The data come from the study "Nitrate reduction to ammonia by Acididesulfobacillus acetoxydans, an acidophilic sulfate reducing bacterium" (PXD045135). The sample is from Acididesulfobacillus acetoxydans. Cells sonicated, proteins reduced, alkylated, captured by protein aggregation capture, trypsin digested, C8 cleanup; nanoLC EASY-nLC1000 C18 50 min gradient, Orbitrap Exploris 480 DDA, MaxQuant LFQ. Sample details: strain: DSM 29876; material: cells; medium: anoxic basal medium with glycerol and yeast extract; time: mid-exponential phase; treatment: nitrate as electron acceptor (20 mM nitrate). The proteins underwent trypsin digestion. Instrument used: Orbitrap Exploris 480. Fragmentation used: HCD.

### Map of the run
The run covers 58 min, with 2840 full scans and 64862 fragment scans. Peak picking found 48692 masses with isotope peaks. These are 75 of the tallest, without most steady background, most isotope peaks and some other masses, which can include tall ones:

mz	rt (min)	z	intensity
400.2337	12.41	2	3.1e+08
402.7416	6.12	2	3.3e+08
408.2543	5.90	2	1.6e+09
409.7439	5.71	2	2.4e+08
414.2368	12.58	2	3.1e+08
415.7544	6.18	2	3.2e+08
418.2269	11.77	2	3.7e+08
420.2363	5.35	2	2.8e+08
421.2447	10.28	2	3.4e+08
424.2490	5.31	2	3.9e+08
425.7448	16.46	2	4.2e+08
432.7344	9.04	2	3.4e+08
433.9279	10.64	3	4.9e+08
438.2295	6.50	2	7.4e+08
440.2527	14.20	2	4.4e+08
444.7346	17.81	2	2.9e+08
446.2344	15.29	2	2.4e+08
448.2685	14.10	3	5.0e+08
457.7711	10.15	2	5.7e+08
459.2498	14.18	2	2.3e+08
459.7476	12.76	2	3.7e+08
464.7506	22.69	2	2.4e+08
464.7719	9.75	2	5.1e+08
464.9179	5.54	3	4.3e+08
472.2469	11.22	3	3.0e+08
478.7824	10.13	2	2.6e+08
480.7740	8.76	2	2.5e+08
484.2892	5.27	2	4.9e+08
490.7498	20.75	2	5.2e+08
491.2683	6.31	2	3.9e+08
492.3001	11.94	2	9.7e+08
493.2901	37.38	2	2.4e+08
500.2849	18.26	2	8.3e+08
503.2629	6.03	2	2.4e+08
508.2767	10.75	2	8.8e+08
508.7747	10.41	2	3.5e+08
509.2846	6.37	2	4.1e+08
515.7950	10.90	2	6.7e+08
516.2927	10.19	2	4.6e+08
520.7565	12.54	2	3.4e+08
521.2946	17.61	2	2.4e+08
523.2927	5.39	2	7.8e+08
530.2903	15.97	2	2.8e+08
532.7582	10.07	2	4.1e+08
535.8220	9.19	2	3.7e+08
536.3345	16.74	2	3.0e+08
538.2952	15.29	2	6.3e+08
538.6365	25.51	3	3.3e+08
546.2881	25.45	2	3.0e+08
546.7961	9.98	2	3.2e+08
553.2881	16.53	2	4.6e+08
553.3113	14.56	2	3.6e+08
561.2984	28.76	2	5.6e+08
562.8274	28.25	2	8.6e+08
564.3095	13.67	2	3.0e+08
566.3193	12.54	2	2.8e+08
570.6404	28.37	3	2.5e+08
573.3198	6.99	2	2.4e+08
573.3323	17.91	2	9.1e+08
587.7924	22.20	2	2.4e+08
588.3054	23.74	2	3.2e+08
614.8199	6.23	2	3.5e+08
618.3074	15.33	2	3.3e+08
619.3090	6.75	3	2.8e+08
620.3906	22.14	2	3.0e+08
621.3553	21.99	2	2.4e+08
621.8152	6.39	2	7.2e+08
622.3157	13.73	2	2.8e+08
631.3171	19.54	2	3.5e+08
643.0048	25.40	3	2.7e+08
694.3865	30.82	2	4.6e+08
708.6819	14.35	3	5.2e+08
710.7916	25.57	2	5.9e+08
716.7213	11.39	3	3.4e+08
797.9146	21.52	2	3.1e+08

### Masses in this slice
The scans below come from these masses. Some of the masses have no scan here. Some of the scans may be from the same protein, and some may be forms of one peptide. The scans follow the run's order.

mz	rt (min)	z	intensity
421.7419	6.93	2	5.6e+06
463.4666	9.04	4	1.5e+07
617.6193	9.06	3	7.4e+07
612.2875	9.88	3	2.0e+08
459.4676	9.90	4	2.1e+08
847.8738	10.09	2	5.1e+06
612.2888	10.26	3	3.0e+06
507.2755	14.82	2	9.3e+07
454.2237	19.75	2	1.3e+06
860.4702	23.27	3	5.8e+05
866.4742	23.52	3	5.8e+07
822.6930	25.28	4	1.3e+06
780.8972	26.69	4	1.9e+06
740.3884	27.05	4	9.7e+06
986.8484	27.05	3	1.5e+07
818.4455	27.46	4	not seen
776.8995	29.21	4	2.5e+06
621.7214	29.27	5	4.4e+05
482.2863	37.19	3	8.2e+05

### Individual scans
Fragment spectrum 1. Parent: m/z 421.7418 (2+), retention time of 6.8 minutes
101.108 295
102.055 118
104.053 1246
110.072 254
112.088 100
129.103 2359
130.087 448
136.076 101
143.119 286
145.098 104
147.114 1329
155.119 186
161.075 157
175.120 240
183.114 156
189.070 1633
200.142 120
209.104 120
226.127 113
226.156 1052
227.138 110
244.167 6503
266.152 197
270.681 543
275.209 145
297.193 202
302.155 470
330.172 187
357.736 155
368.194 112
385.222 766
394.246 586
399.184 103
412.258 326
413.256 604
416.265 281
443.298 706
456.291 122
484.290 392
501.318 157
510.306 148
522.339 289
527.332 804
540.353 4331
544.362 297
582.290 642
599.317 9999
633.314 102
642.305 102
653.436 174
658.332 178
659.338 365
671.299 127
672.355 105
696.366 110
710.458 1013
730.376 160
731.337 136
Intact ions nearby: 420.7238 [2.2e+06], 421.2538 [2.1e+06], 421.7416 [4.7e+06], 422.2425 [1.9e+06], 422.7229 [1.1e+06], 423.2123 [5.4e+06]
Match: RLDVDPK (confidence 0.90)
Source protein: Formate--tetrahydrofolate ligase (fhs, A0A8S0VVP6)
Annotated peaks: 147.114 = y1; 244.167 = y2; 385.222 = b3; 484.290 = b4; 599.317 = b5; 696.366 = b6; 129.103 = y1-H2O; 130.087 = y1-NH3; 226.156 = y2-H2O; 227.138 = y2-NH3; 368.194 = b3-NH3; 582.290 = b5-NH3; 101.108 = Imm-K; 112.088 = Imm-R-NH3
Probable co-eluting peptide: MGLPPAKK (2+), giving 189.070 = b2; 275.209 = y2; 302.155 = b3; 443.298 = y4; 540.353 = y5; 653.436 = y6; 710.458 = y7

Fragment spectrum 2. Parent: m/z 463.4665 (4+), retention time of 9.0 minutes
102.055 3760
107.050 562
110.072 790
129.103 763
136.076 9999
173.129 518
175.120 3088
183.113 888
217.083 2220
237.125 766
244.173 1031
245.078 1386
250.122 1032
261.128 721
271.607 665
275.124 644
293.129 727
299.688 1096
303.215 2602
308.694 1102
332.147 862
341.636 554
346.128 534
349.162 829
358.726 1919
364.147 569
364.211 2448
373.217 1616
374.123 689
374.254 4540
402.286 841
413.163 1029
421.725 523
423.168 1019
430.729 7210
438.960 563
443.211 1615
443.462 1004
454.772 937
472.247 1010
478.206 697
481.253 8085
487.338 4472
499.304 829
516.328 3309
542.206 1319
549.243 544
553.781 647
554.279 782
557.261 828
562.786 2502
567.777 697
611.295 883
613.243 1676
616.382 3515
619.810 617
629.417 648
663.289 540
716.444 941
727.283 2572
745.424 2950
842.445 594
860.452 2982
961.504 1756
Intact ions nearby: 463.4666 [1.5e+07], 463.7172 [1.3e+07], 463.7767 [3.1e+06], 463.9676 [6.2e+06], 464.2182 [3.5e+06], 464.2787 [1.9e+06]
Match: M(ox)QHEANYTDEELAKR (confidence 0.99)
Source protein: Formate--tetrahydrofolate ligase (fhs, A0A8S0VVP6)
Annotated peaks: 175.120 = y1; 303.215 = y2; 374.254 = y3; 487.338 = y4; 244.173 = y4 2+; 616.382 = y5; 308.694 = y5 2+; 745.424 = y6; 373.217 = y6 2+; 860.452 = y7; 430.729 = y7 2+; 961.504 = y8; 481.253 = y8 2+; 562.786 = y9 2+; 619.810 = y10 2+; 413.163 = b3; 542.206 = b4; 271.607 = b4 2+; 613.243 = b5; 727.283 = b6; 364.147 = b6 2+; 299.688 = y5-H2O 2+; 364.211 = y6-H2O 2+; 842.445 = y7-H2O; 421.725 = y7-H2O 2+; 472.247 = y8-H2O 2+; 553.781 = y9-H2O 2+; 611.295 = y10-NH3 2+; 349.162 = b3-CH4SO; 478.206 = b4-CH4SO; 549.243 = b5-CH4SO; 663.289 = b6-CH4SO; 217.083 = internal-TD; 245.078 = internal-DE; 346.128 = internal-TDE; 374.123 = internal-DEE; 102.055 = Imm-E; 110.072 = Imm-H; 136.076 = Imm-Y; 554.279 = y9-H2O 2+ 13C

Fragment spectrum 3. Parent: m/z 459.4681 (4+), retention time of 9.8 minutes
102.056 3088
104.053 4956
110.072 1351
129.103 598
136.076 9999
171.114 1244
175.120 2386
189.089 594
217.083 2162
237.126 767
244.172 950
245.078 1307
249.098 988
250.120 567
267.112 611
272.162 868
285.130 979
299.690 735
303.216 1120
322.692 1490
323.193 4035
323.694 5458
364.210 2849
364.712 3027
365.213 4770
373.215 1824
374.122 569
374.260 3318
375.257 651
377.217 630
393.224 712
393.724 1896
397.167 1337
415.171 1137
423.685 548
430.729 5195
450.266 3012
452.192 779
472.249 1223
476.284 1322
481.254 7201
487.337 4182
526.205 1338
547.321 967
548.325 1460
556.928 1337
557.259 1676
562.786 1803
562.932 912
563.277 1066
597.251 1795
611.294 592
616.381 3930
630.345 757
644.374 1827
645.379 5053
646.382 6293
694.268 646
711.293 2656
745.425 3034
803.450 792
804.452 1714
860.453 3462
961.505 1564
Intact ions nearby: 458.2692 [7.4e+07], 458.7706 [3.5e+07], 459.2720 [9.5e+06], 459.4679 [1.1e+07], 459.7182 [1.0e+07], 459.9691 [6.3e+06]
Relative to scan 2, this peptide measures about 15.99 Da lighter. Recurring here: scan 2's y5, y6, y6 2+, y7, y7 2+, y8, y8 2+ and y9 2+. Shifted by that mass: scan 2's b3 to 397.167, b5 to 597.251, b6 to 711.293.
Match: MQHEANYTDEELAKR (confidence 0.99)
Source protein: Formate--tetrahydrofolate ligase (fhs, A0A8S0VVP6)
Annotated peaks: 175.120 = y1; 303.216 = y2; 487.337 = y4; 244.172 = y4 2+; 616.381 = y5; 745.425 = y6; 373.215 = y6 2+; 860.453 = y7; 430.729 = y7 2+; 961.505 = y8; 481.254 = y8 2+; 562.786 = y9 2+; 397.167 = b3; 597.251 = b5; 711.293 = b6; 299.690 = y5-H2O 2+; 364.210 = y6-H2O 2+; 472.249 = y8-H2O 2+; 611.294 = y10-NH3 2+; 694.268 = b6-NH3; 189.089 = internal-TD-CO; 217.083 = internal-TD; 245.078 = internal-DE; 249.098 = internal-HE-H2O; 267.112 = internal-HE; 374.122 = internal-DEE; 452.192 = internal-HEAN; 102.056 = Imm-E; 104.053 = Imm-M; 110.072 = Imm-H; 136.076 = Imm-Y
Probable co-eluting peptide: LGTPAVTTR (2+), giving 171.114 = b2; 272.162 = b3; 377.217 = y3; 476.284 = y4; 547.321 = y5; 644.374 = y6

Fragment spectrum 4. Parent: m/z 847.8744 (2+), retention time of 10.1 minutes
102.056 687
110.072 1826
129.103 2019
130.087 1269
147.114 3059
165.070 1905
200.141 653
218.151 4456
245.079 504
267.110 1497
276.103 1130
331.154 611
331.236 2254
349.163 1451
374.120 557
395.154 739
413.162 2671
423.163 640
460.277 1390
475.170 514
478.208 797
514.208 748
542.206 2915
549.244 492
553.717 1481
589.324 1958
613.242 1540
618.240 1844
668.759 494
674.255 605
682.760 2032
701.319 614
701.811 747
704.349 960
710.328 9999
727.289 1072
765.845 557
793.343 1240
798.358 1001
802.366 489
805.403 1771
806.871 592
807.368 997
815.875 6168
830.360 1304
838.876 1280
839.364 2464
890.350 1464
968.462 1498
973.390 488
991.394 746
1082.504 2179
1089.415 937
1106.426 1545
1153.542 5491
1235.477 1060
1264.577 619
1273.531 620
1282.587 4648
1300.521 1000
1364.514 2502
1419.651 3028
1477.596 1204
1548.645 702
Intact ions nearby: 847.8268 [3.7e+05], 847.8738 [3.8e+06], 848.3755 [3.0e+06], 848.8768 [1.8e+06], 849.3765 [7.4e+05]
Compared with scan 2, the neutral mass is about 156.10 Da lighter. Shared peaks include that scan's b3, b4, b5 and b6. Shifted by that mass: scan 2's y2 to 147.114 (y1 here), y3 to 218.151 (y2 here), y4 to 331.236 (y3 here), y5 to 460.277 (y4 here), y6 to 589.324 (y5 here).
Match: M(ox)QHEANYTDEELAK (confidence 0.99)
Source protein: Formate--tetrahydrofolate ligase (fhs, A0A8S0VVP6)
Annotated peaks: 147.114 = y1; 218.151 = y2; 331.236 = y3; 460.277 = y4; 589.324 = y5; 704.349 = y6; 805.403 = y7; 968.462 = y8; 1082.504 = y9; 1153.542 = y10; 1282.587 = y11; 1419.651 = y12; 710.328 = y12 2+; 276.103 = b2; 413.162 = b3; 542.206 = b4; 613.242 = b5; 727.289 = b6; 890.350 = b7; 991.394 = b8; 1106.426 = b9; 553.717 = b9 2+; 1235.477 = b10; 618.240 = b10 2+; 1364.514 = b11; 682.760 = b11 2+; 1477.596 = b12; 1548.645 = b13; 129.103 = y1-H2O; 130.087 = y1-NH3; 200.141 = y2-H2O; 1264.577 = y11-H2O; 701.319 = y12-H2O 2+; 701.811 = y12-NH3 2+; 765.845 = y13-NH3 2+; 349.163 = b3-CH4SO; 395.154 = b3-H2O; 478.208 = b4-CH4SO; 549.244 = b5-CH4SO; 973.390 = b8-H2O; 1300.521 = b11-CH4SO; 514.208 = a4; 815.875 = parent-CH4SO 2+; 838.876 = parent-H2O 2+; 839.364 = parent-NH3 2+; 245.079 = internal-DE; 267.110 = internal-HE; 374.120 = internal-DEE; 475.170 = internal-TDEE; 102.056 = Imm-E; 110.072 = Imm-H

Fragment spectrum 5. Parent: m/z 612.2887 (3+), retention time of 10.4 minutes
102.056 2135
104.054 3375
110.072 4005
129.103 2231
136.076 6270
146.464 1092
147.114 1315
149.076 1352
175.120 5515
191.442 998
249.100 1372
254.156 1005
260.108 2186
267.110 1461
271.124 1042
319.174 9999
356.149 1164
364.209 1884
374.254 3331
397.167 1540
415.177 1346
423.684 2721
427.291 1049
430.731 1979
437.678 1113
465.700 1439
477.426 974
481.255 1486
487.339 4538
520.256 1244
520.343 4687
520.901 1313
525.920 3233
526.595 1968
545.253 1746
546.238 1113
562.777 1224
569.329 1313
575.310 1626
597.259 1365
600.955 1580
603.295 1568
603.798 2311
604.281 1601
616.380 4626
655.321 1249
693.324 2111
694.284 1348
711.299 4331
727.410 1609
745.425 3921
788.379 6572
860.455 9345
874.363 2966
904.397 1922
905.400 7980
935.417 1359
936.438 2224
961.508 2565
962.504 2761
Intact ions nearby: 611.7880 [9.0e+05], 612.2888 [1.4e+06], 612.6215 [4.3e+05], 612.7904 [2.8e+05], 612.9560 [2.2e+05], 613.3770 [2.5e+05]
The same neutral mass as scan 3, in a different charge state. The peaks in common include that scan's y4, y5, y6, y7, y7 2+, y8, y8 2+ and y9 2+.
Match: MQHEANYTDEELAKR (confidence 0.99)
Source protein: Formate--tetrahydrofolate ligase (fhs, A0A8S0VVP6)
Annotated peaks: 175.120 = y1; 374.254 = y3; 487.339 = y4; 616.380 = y5; 745.425 = y6; 860.455 = y7; 430.731 = y7 2+; 961.508 = y8; 481.255 = y8 2+; 562.777 = y9 2+; 655.321 = y11 2+; 788.379 = y13 2+; 525.920 = y13 3+; 260.108 = b2; 397.167 = b3; 711.299 = b6; 356.149 = b6 2+; 874.363 = b7; 437.678 = b7 2+; 727.410 = y6-H2O; 364.209 = y6-H2O 2+; 249.100 = internal-HE-H2O; 267.110 = internal-HE; 102.056 = Imm-E; 104.054 = Imm-M; 110.072 = Imm-H; 136.076 = Imm-Y; 962.504 = y8 13C

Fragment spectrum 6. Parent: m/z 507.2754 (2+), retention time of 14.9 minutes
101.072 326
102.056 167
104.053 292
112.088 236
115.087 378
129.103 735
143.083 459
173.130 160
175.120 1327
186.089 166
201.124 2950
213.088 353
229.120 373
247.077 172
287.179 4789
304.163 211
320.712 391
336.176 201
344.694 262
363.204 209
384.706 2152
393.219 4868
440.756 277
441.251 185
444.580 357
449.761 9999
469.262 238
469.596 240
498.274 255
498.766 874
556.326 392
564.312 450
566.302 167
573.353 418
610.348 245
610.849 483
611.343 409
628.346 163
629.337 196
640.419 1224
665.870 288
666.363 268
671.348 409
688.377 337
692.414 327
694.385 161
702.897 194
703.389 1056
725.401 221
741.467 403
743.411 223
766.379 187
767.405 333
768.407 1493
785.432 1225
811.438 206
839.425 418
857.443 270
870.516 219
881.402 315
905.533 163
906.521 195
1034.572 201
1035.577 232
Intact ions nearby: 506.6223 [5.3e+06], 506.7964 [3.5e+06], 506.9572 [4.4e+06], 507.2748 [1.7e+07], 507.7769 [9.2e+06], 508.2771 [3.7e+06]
Match: DLPDLRER (confidence 0.99)
Source protein: Formate--tetrahydrofolate ligase (fhs, A0A8S0VVP6)
Annotated peaks: 175.120 = y1; 304.163 = y2; 573.353 = y4; 287.179 = y4 2+; 688.377 = y5; 344.694 = y5 2+; 785.432 = y6; 393.219 = y6 2+; 449.761 = y7 2+; 229.120 = b2; 839.425 = b7; 556.326 = y4-NH3; 671.348 = y5-NH3; 336.176 = y5-NH3 2+; 768.407 = y6-NH3; 384.706 = y6-NH3 2+; 440.756 = y7-H2O 2+; 441.251 = y7-NH3 2+; 201.124 = a2; 811.438 = a7; 498.274 = parent-H2O 2+; 498.766 = parent-NH3 2+; 213.088 = internal-PD; 102.056 = Imm-E; 112.088 = Imm-R-NH3

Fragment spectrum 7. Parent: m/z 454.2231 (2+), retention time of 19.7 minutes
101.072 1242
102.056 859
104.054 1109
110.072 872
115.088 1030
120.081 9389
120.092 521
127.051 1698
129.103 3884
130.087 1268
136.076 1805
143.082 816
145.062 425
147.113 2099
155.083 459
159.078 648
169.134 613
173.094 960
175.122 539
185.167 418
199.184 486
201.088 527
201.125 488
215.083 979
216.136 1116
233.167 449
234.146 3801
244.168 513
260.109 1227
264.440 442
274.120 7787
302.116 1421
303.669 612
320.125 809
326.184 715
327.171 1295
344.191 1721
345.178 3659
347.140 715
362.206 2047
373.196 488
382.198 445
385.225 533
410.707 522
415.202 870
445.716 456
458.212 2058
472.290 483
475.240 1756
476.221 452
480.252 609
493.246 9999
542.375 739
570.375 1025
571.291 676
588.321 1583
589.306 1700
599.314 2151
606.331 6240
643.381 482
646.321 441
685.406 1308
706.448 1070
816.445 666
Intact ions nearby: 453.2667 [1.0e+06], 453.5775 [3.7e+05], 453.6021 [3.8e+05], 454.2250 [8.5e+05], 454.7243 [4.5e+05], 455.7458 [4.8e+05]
Match: D(-h2o)GFLMQSK (confidence 0.85)
Source protein: Formate--tetrahydrofolate ligase (fhs, A0A8S0VVP6)
Annotated peaks: 147.113 = y1; 234.146 = y2; 362.206 = y3; 493.246 = y4; 606.331 = y5; 303.669 = y5 2+; 302.116 = b3; 415.202 = b4; 129.103 = y1-H2O; 130.087 = y1-NH3; 216.136 = y2-H2O; 344.191 = y3-H2O; 345.178 = y3-NH3; 475.240 = y4-H2O; 476.221 = y4-NH3; 588.321 = y5-H2O; 589.306 = y5-NH3; 127.051 = a2; 274.120 = a3; 260.109 = internal-MQ; 347.140 = internal-MQS; 101.072 = Imm-Q; 104.054 = Imm-M; 120.081 = Imm-F

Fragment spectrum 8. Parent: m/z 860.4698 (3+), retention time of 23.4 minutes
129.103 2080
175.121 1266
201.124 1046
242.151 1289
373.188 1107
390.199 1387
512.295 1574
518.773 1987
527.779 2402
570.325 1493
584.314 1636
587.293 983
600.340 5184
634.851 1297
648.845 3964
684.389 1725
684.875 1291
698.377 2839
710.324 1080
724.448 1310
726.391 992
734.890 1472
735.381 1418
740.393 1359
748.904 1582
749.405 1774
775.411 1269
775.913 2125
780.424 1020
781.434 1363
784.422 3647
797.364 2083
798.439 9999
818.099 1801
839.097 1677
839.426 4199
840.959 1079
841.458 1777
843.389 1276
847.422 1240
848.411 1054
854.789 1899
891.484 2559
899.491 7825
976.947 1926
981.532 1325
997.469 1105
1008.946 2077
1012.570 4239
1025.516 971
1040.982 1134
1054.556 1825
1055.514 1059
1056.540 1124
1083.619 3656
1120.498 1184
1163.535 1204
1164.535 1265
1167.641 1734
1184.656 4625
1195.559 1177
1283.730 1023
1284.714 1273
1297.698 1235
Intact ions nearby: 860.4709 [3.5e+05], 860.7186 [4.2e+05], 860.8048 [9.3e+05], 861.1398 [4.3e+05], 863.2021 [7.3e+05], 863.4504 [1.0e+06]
Match: LQNRPD(-h2o)GKYIEVTAITPTPLGEGK (confidence 0.85)
Source protein: Formate--tetrahydrofolate ligase (fhs, A0A8S0VVP6)
Annotated peaks: 390.199 = y4; 600.340 = y6; 798.439 = y8; 899.491 = y9; 1012.570 = y10; 1083.619 = y11; 1184.656 = y12; 1283.730 = y13; 242.151 = b2; 512.295 = b4; 891.484 = b8; 1054.556 = b9; 527.779 = b9 2+; 1167.641 = b10; 584.314 = b10 2+; 648.845 = b11 2+; 698.377 = b12 2+; 748.904 = b13 2+; 784.422 = b14 2+; 840.959 = b15 2+; 129.103 = y1-H2O; 780.424 = y8-H2O; 373.188 = b7-H2O 2+; 518.773 = b9-H2O 2+; 740.393 = b13-NH3 2+; 775.411 = b14-H2O 2+; 775.913 = b14-NH3 2+; 981.532 = b18-H2O 2+; 854.789 = parent-NH3 3+; 201.124 = internal-VT; 749.405 = b13 2+ 13C; 841.458 = b15 2+ 13C

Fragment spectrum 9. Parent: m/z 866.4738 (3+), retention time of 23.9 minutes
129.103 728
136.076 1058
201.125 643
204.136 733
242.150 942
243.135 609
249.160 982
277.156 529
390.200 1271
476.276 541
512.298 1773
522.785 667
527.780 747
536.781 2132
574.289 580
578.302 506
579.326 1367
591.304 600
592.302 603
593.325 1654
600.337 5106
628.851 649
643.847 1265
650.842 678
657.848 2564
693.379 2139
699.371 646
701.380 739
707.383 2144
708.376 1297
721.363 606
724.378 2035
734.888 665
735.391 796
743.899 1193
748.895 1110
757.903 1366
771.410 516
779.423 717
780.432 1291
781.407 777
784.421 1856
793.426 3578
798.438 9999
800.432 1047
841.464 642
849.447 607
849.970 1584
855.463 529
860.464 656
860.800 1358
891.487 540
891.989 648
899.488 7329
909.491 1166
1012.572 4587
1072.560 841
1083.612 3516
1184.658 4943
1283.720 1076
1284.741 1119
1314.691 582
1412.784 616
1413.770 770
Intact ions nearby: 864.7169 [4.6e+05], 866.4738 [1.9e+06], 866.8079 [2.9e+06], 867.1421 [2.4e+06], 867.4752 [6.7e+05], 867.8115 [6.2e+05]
Against scan 8, the neutral mass is about 18.01 Da heavier. Recurring here: that scan's y4, y6, y8, y9, y10, y11, y12 and y13. Shifted by that mass, divided by the ion's charge: that scan's b8 to 909.491, b9 to 1072.560, b9 2+ to 536.781, b10 2+ to 593.325, b11 2+ to 657.848.
Match: LQNRPDGKYIEVTAITPTPLGEGK (confidence 0.99)
Source protein: Formate--tetrahydrofolate ligase (fhs, A0A8S0VVP6)
Annotated peaks: 204.136 = y2; 390.200 = y4; 600.337 = y6; 701.380 = y7; 798.438 = y8; 899.488 = y9; 1012.572 = y10; 1083.612 = y11; 1184.658 = y12; 1283.720 = y13; 1412.784 = y14; 242.150 = b2; 512.298 = b4; 724.378 = b6; 781.407 = b7; 909.491 = b8; 1072.560 = b9; 536.781 = b9 2+; 593.325 = b10 2+; 1314.691 = b11; 657.848 = b11 2+; 1413.770 = b12; 707.383 = b12 2+; 757.903 = b13 2+; 793.426 = b14 2+; 849.970 = b15 2+; 129.103 = y1-H2O; 780.432 = y8-H2O; 891.487 = b8-H2O; 527.780 = b9-H2O 2+; 748.895 = b13-H2O 2+; 784.421 = b14-H2O 2+; 841.464 = b15-NH3 2+; 891.989 = b16-NH3 2+; 860.464 = parent-H2O 3+; 860.800 = parent-NH3 3+; 201.125 = internal-VT; 243.135 = internal-IE; 249.160 = internal-YI-CO; 277.156 = internal-YI; 136.076 = Imm-Y

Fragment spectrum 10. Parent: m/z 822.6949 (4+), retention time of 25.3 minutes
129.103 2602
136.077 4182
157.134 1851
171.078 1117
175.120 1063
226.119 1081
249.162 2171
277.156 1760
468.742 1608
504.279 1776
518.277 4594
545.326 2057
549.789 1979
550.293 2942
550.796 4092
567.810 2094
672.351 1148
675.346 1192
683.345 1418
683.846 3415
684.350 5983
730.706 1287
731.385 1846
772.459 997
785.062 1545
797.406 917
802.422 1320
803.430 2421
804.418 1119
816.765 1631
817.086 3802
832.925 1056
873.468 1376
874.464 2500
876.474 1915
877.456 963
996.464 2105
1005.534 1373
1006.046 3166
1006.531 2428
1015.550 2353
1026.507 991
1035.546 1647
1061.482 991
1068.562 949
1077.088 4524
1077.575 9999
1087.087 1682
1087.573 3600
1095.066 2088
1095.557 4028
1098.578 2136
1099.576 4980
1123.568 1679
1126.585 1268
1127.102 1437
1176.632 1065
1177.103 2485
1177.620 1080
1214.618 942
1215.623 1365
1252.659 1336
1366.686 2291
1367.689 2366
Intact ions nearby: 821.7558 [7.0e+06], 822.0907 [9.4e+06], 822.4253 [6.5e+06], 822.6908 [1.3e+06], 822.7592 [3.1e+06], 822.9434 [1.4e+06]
Match: ALKM(ox)HGGGPAVVPGRPIPEEYVNENLGLVEK as its M+1 isotope (confidence 0.65); ALKMH(ox)GGGPAVVPGRPIPEEYVNENLGLVEK as its M+1 isotope (confidence 0.15); ALKM(ox)HGGGPAVVPGRPIPEEYVN(deam)ENLGLVEK (confidence 0.10)
Source protein: Formate--tetrahydrofolate ligase (fhs, A0A8S0VVP6)
Annotated peaks, taking the likeliest candidate: 545.326 = y5; 772.459 = y7; 1015.550 = y9; 873.468 = y15 2+; 1126.585 = y20 2+; 468.742 = b10 2+; 1035.546 = b11; 518.277 = b11 2+; 567.810 = b12 2+; 1005.534 = b20 2+; 129.103 = y1-H2O; 1068.562 = y19-NH3 2+; 1214.618 = b13-NH3; 157.134 = a2; 226.119 = internal-GPA; 136.077 = Imm-Y; 1215.623 = b13-NH3 13C

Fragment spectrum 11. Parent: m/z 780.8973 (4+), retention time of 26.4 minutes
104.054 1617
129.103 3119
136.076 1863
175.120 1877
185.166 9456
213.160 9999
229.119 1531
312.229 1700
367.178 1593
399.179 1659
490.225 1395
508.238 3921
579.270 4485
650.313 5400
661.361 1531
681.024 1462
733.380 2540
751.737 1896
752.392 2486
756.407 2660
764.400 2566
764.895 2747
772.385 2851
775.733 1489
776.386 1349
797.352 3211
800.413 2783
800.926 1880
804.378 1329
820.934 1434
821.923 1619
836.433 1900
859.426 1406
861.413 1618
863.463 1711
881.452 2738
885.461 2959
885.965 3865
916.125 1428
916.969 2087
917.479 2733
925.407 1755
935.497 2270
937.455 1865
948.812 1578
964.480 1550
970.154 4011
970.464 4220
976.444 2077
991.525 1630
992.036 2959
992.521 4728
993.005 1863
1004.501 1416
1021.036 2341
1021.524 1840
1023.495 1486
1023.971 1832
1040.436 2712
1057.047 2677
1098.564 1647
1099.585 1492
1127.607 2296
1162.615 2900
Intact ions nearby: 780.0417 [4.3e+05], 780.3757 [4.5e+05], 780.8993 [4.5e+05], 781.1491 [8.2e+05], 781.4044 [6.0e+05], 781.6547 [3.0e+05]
Match: IVVAYDKTGKPITTHDLEVDGAM(ox)AAWM(ox)R (confidence 0.90)
Source protein: Formate--tetrahydrofolate ligase (fhs, A0A8S0VVP6)
Annotated peaks: 175.120 = y1; 508.238 = y3; 579.270 = y4; 650.313 = y5; 797.352 = y6; 399.179 = y6 2+; 925.407 = y8; 1040.436 = y9; 1023.495 = y18 2+; 970.154 = y26 3+; 213.160 = b2; 312.229 = b3; 661.361 = b6; 991.525 = b18 2+; 751.737 = b21 3+; 1162.615 = b22 2+; 490.225 = y3-H2O; 367.178 = y6-CH4SO 2+; 861.413 = y8-CH4SO; 185.166 = a2; 764.895 = parent-CH4SO 4+; 776.386 = parent-H2O 4+; 229.119 = internal-DL; 104.054 = Imm-M; 136.076 = Imm-Y

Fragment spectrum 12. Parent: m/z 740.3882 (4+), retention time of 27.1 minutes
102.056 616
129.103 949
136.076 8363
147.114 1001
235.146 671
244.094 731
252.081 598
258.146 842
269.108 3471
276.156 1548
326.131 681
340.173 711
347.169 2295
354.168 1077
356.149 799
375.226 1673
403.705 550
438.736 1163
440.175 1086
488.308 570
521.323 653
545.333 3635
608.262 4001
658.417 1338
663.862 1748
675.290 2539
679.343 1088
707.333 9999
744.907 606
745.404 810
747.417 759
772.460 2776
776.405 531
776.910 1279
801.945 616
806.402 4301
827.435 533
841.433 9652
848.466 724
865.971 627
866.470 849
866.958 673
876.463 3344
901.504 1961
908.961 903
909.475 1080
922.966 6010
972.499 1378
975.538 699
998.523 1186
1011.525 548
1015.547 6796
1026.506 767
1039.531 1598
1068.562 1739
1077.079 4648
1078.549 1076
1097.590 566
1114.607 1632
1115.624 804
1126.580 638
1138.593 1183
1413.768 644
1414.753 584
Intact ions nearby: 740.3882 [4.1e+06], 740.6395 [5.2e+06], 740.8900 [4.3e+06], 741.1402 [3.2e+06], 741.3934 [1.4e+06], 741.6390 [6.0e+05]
Match: MHGGGPAVVPGRPIPEEYVNENLGLVEK (confidence 0.99)
Source protein: Formate--tetrahydrofolate ligase (fhs, A0A8S0VVP6)
Annotated peaks: 147.114 = y1; 276.156 = y2; 375.226 = y3; 488.308 = y4; 545.333 = y5; 658.417 = y6; 772.460 = y7; 901.504 = y8; 1015.547 = y9; 1114.607 = y10; 1077.079 = y19 2+; 269.108 = b2; 326.131 = b3; 440.175 = b5; 608.262 = b7; 707.333 = b8; 354.168 = b8 2+; 806.402 = b9; 403.705 = b9 2+; 663.862 = b14 2+; 776.910 = b16 2+; 841.433 = b17 2+; 922.966 = b18 2+; 972.499 = b19 2+; 129.103 = y1-H2O; 258.146 = y2-H2O; 998.523 = y9-NH3; 1097.590 = y10-NH3; 1068.562 = y19-NH3 2+; 679.343 = a8; 244.094 = internal-NE; 356.149 = internal-PEE; 521.323 = internal-PGRPI; 102.056 = Imm-E; 136.076 = Imm-Y

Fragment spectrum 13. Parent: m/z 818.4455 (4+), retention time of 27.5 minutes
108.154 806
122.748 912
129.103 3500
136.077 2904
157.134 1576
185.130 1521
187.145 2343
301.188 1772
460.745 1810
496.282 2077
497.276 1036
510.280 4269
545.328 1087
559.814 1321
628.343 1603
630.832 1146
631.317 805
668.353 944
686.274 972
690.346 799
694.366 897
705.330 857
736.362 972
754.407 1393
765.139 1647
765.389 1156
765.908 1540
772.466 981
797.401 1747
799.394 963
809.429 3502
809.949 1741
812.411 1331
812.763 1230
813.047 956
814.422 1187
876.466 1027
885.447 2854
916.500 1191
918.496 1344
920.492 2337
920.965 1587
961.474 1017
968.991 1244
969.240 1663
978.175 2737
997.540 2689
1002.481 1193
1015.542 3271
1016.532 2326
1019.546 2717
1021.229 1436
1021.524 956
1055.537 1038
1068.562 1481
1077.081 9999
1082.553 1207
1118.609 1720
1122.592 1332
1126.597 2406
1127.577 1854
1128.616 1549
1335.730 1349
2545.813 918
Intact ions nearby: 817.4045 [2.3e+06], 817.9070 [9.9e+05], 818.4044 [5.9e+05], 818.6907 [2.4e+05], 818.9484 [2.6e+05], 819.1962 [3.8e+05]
Against scan 12, the neutral mass is about 312.23 Da heavier. Recurring here: scan 12's y5, y7, y9 and y19 2+. Moved by the same mass, divided by the ion's charge: that scan's b7 to 920.492 (b10 here), b8 to 1019.546 (b11 here), b8 2+ to 510.280 (b11 2+ here), b9 to 1118.609 (b12 here), b9 2+ to 559.814 (b12 2+ here).
Match: ALKMHGGGPAVVPGRPIPEEYVNENLGLVEK (confidence 0.90)
Source protein: Formate--tetrahydrofolate ligase (fhs, A0A8S0VVP6)
Annotated peaks: 545.328 = y5; 772.466 = y7; 1015.542 = y9; 1077.081 = y19 2+; 1126.597 = y20 2+; 185.130 = b2; 920.492 = b10; 460.745 = b10 2+; 1019.546 = b11; 510.280 = b11 2+; 1118.609 = b12; 559.814 = b12 2+; 997.540 = b20 2+; 1128.616 = b22 2+; 129.103 = y1-H2O; 630.832 = y11-NH3 2+; 1068.562 = y19-NH3 2+; 628.343 = b14-NH3 2+; 754.407 = b16-H2O 2+; 157.134 = a2; 136.077 = Imm-Y

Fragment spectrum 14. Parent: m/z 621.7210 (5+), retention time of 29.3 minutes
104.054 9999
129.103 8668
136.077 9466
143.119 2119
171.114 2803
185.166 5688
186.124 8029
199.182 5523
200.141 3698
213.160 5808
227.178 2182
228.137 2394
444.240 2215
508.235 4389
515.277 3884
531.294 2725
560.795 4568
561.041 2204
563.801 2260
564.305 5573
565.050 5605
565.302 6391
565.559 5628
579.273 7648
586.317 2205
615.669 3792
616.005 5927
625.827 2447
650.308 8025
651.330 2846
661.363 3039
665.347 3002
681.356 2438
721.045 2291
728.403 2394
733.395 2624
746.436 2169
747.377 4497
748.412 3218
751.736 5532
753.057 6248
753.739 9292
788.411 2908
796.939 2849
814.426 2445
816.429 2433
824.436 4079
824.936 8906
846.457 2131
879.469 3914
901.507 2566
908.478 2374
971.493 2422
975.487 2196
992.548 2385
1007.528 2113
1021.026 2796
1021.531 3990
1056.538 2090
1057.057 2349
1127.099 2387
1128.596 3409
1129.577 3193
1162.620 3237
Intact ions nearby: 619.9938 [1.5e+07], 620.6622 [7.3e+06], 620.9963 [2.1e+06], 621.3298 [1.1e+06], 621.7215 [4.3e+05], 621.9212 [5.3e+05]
Compared with scan 11, the neutral mass is about 15.99 Da lighter. The peaks in common include scan 11's b2, b6, b21 3+, b22 2+, y3, y4 and y5.
Match: IVVAYDKTGKPITTHDLEVDGAMAAWM(ox)R (confidence 0.90)
Source protein: Formate--tetrahydrofolate ligase (fhs, A0A8S0VVP6)
Annotated peaks: 508.235 = y3; 579.273 = y4; 650.308 = y5; 213.160 = b2; 661.363 = b6; 1127.099 = b21 2+; 751.736 = b21 3+; 1162.620 = b22 2+; 444.240 = y3-CH4SO; 515.277 = y4-CH4SO; 586.317 = y5-CH4SO; 185.166 = a2; 104.054 = Imm-M; 136.077 = Imm-Y

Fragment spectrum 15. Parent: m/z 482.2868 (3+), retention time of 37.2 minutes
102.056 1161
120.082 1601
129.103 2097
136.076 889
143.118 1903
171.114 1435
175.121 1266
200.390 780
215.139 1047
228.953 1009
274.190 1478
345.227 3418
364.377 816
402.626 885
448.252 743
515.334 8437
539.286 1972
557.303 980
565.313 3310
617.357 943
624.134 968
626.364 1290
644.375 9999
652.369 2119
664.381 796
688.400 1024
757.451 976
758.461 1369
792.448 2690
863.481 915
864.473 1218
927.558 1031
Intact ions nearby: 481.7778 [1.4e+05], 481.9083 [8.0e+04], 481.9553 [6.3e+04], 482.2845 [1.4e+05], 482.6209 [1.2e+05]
Match: TTTTLGLIEGLAVR (confidence 0.99)
Source protein: Formate--tetrahydrofolate ligase (fhs, A0A8S0VVP6)
Annotated peaks: 175.121 = y1; 274.190 = y2; 345.227 = y3; 515.334 = y5; 644.375 = y6; 757.451 = y7; 927.558 = y9; 688.400 = b7; 626.364 = y6-H2O; 557.303 = b6-H2O; 143.118 = internal-LG-CO; 171.114 = internal-LG; 215.139 = internal-TL; 102.056 = Imm-E

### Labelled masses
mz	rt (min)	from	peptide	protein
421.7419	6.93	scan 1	RLDVDPK	fhs
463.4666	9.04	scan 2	M(ox)QHEANYTDEELAKR	fhs
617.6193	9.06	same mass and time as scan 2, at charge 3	M(ox)QHEANYTDEELAKR	fhs
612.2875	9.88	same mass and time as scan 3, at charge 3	MQHEANYTDEELAKR	fhs
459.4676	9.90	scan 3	MQHEANYTDEELAKR	fhs
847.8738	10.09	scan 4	M(ox)QHEANYTDEELAK	fhs
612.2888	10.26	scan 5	MQHEANYTDEELAKR	fhs
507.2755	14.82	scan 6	DLPDLRER	fhs
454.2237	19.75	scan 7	D(-h2o)GFLMQSK	fhs
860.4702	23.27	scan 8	LQNRPD(-h2o)GKYIEVTAITPTPLGEGK	fhs
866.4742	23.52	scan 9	LQNRPDGKYIEVTAITPTPLGEGK	fhs
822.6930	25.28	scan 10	ALKM(ox)HGGGPAVVPGRPIPEEYVNENLGLVEK as its M+1 isotope (modification uncertain)	fhs
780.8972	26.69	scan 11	IVVAYDKTGKPITTHDLEVDGAM(ox)AAWM(ox)R	fhs
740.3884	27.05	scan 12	MHGGGPAVVPGRPIPEEYVNENLGLVEK	fhs
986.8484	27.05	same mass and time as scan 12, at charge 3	MHGGGPAVVPGRPIPEEYVNENLGLVEK	fhs
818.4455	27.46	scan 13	ALKMHGGGPAVVPGRPIPEEYVNENLGLVEK	fhs
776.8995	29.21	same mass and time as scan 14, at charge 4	IVVAYDKTGKPITTHDLEVDGAMAAWM(ox)R	fhs
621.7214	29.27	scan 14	IVVAYDKTGKPITTHDLEVDGAMAAWM(ox)R	fhs
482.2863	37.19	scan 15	TTTTLGLIEGLAVR	fhs

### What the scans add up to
- Scans 1, 2, 3, 4, 5, 6, 7, 8, 9, 10, 11, 12, 13, 14 and 15: 10 peptides of Formate--tetrahydrofolate ligase (fhs, A0A8S0VVP6). These scans cover residues 56-93, 156-170, 174-180, 207-214, 232-239, 243-270 and 354-384 of its 586 residues.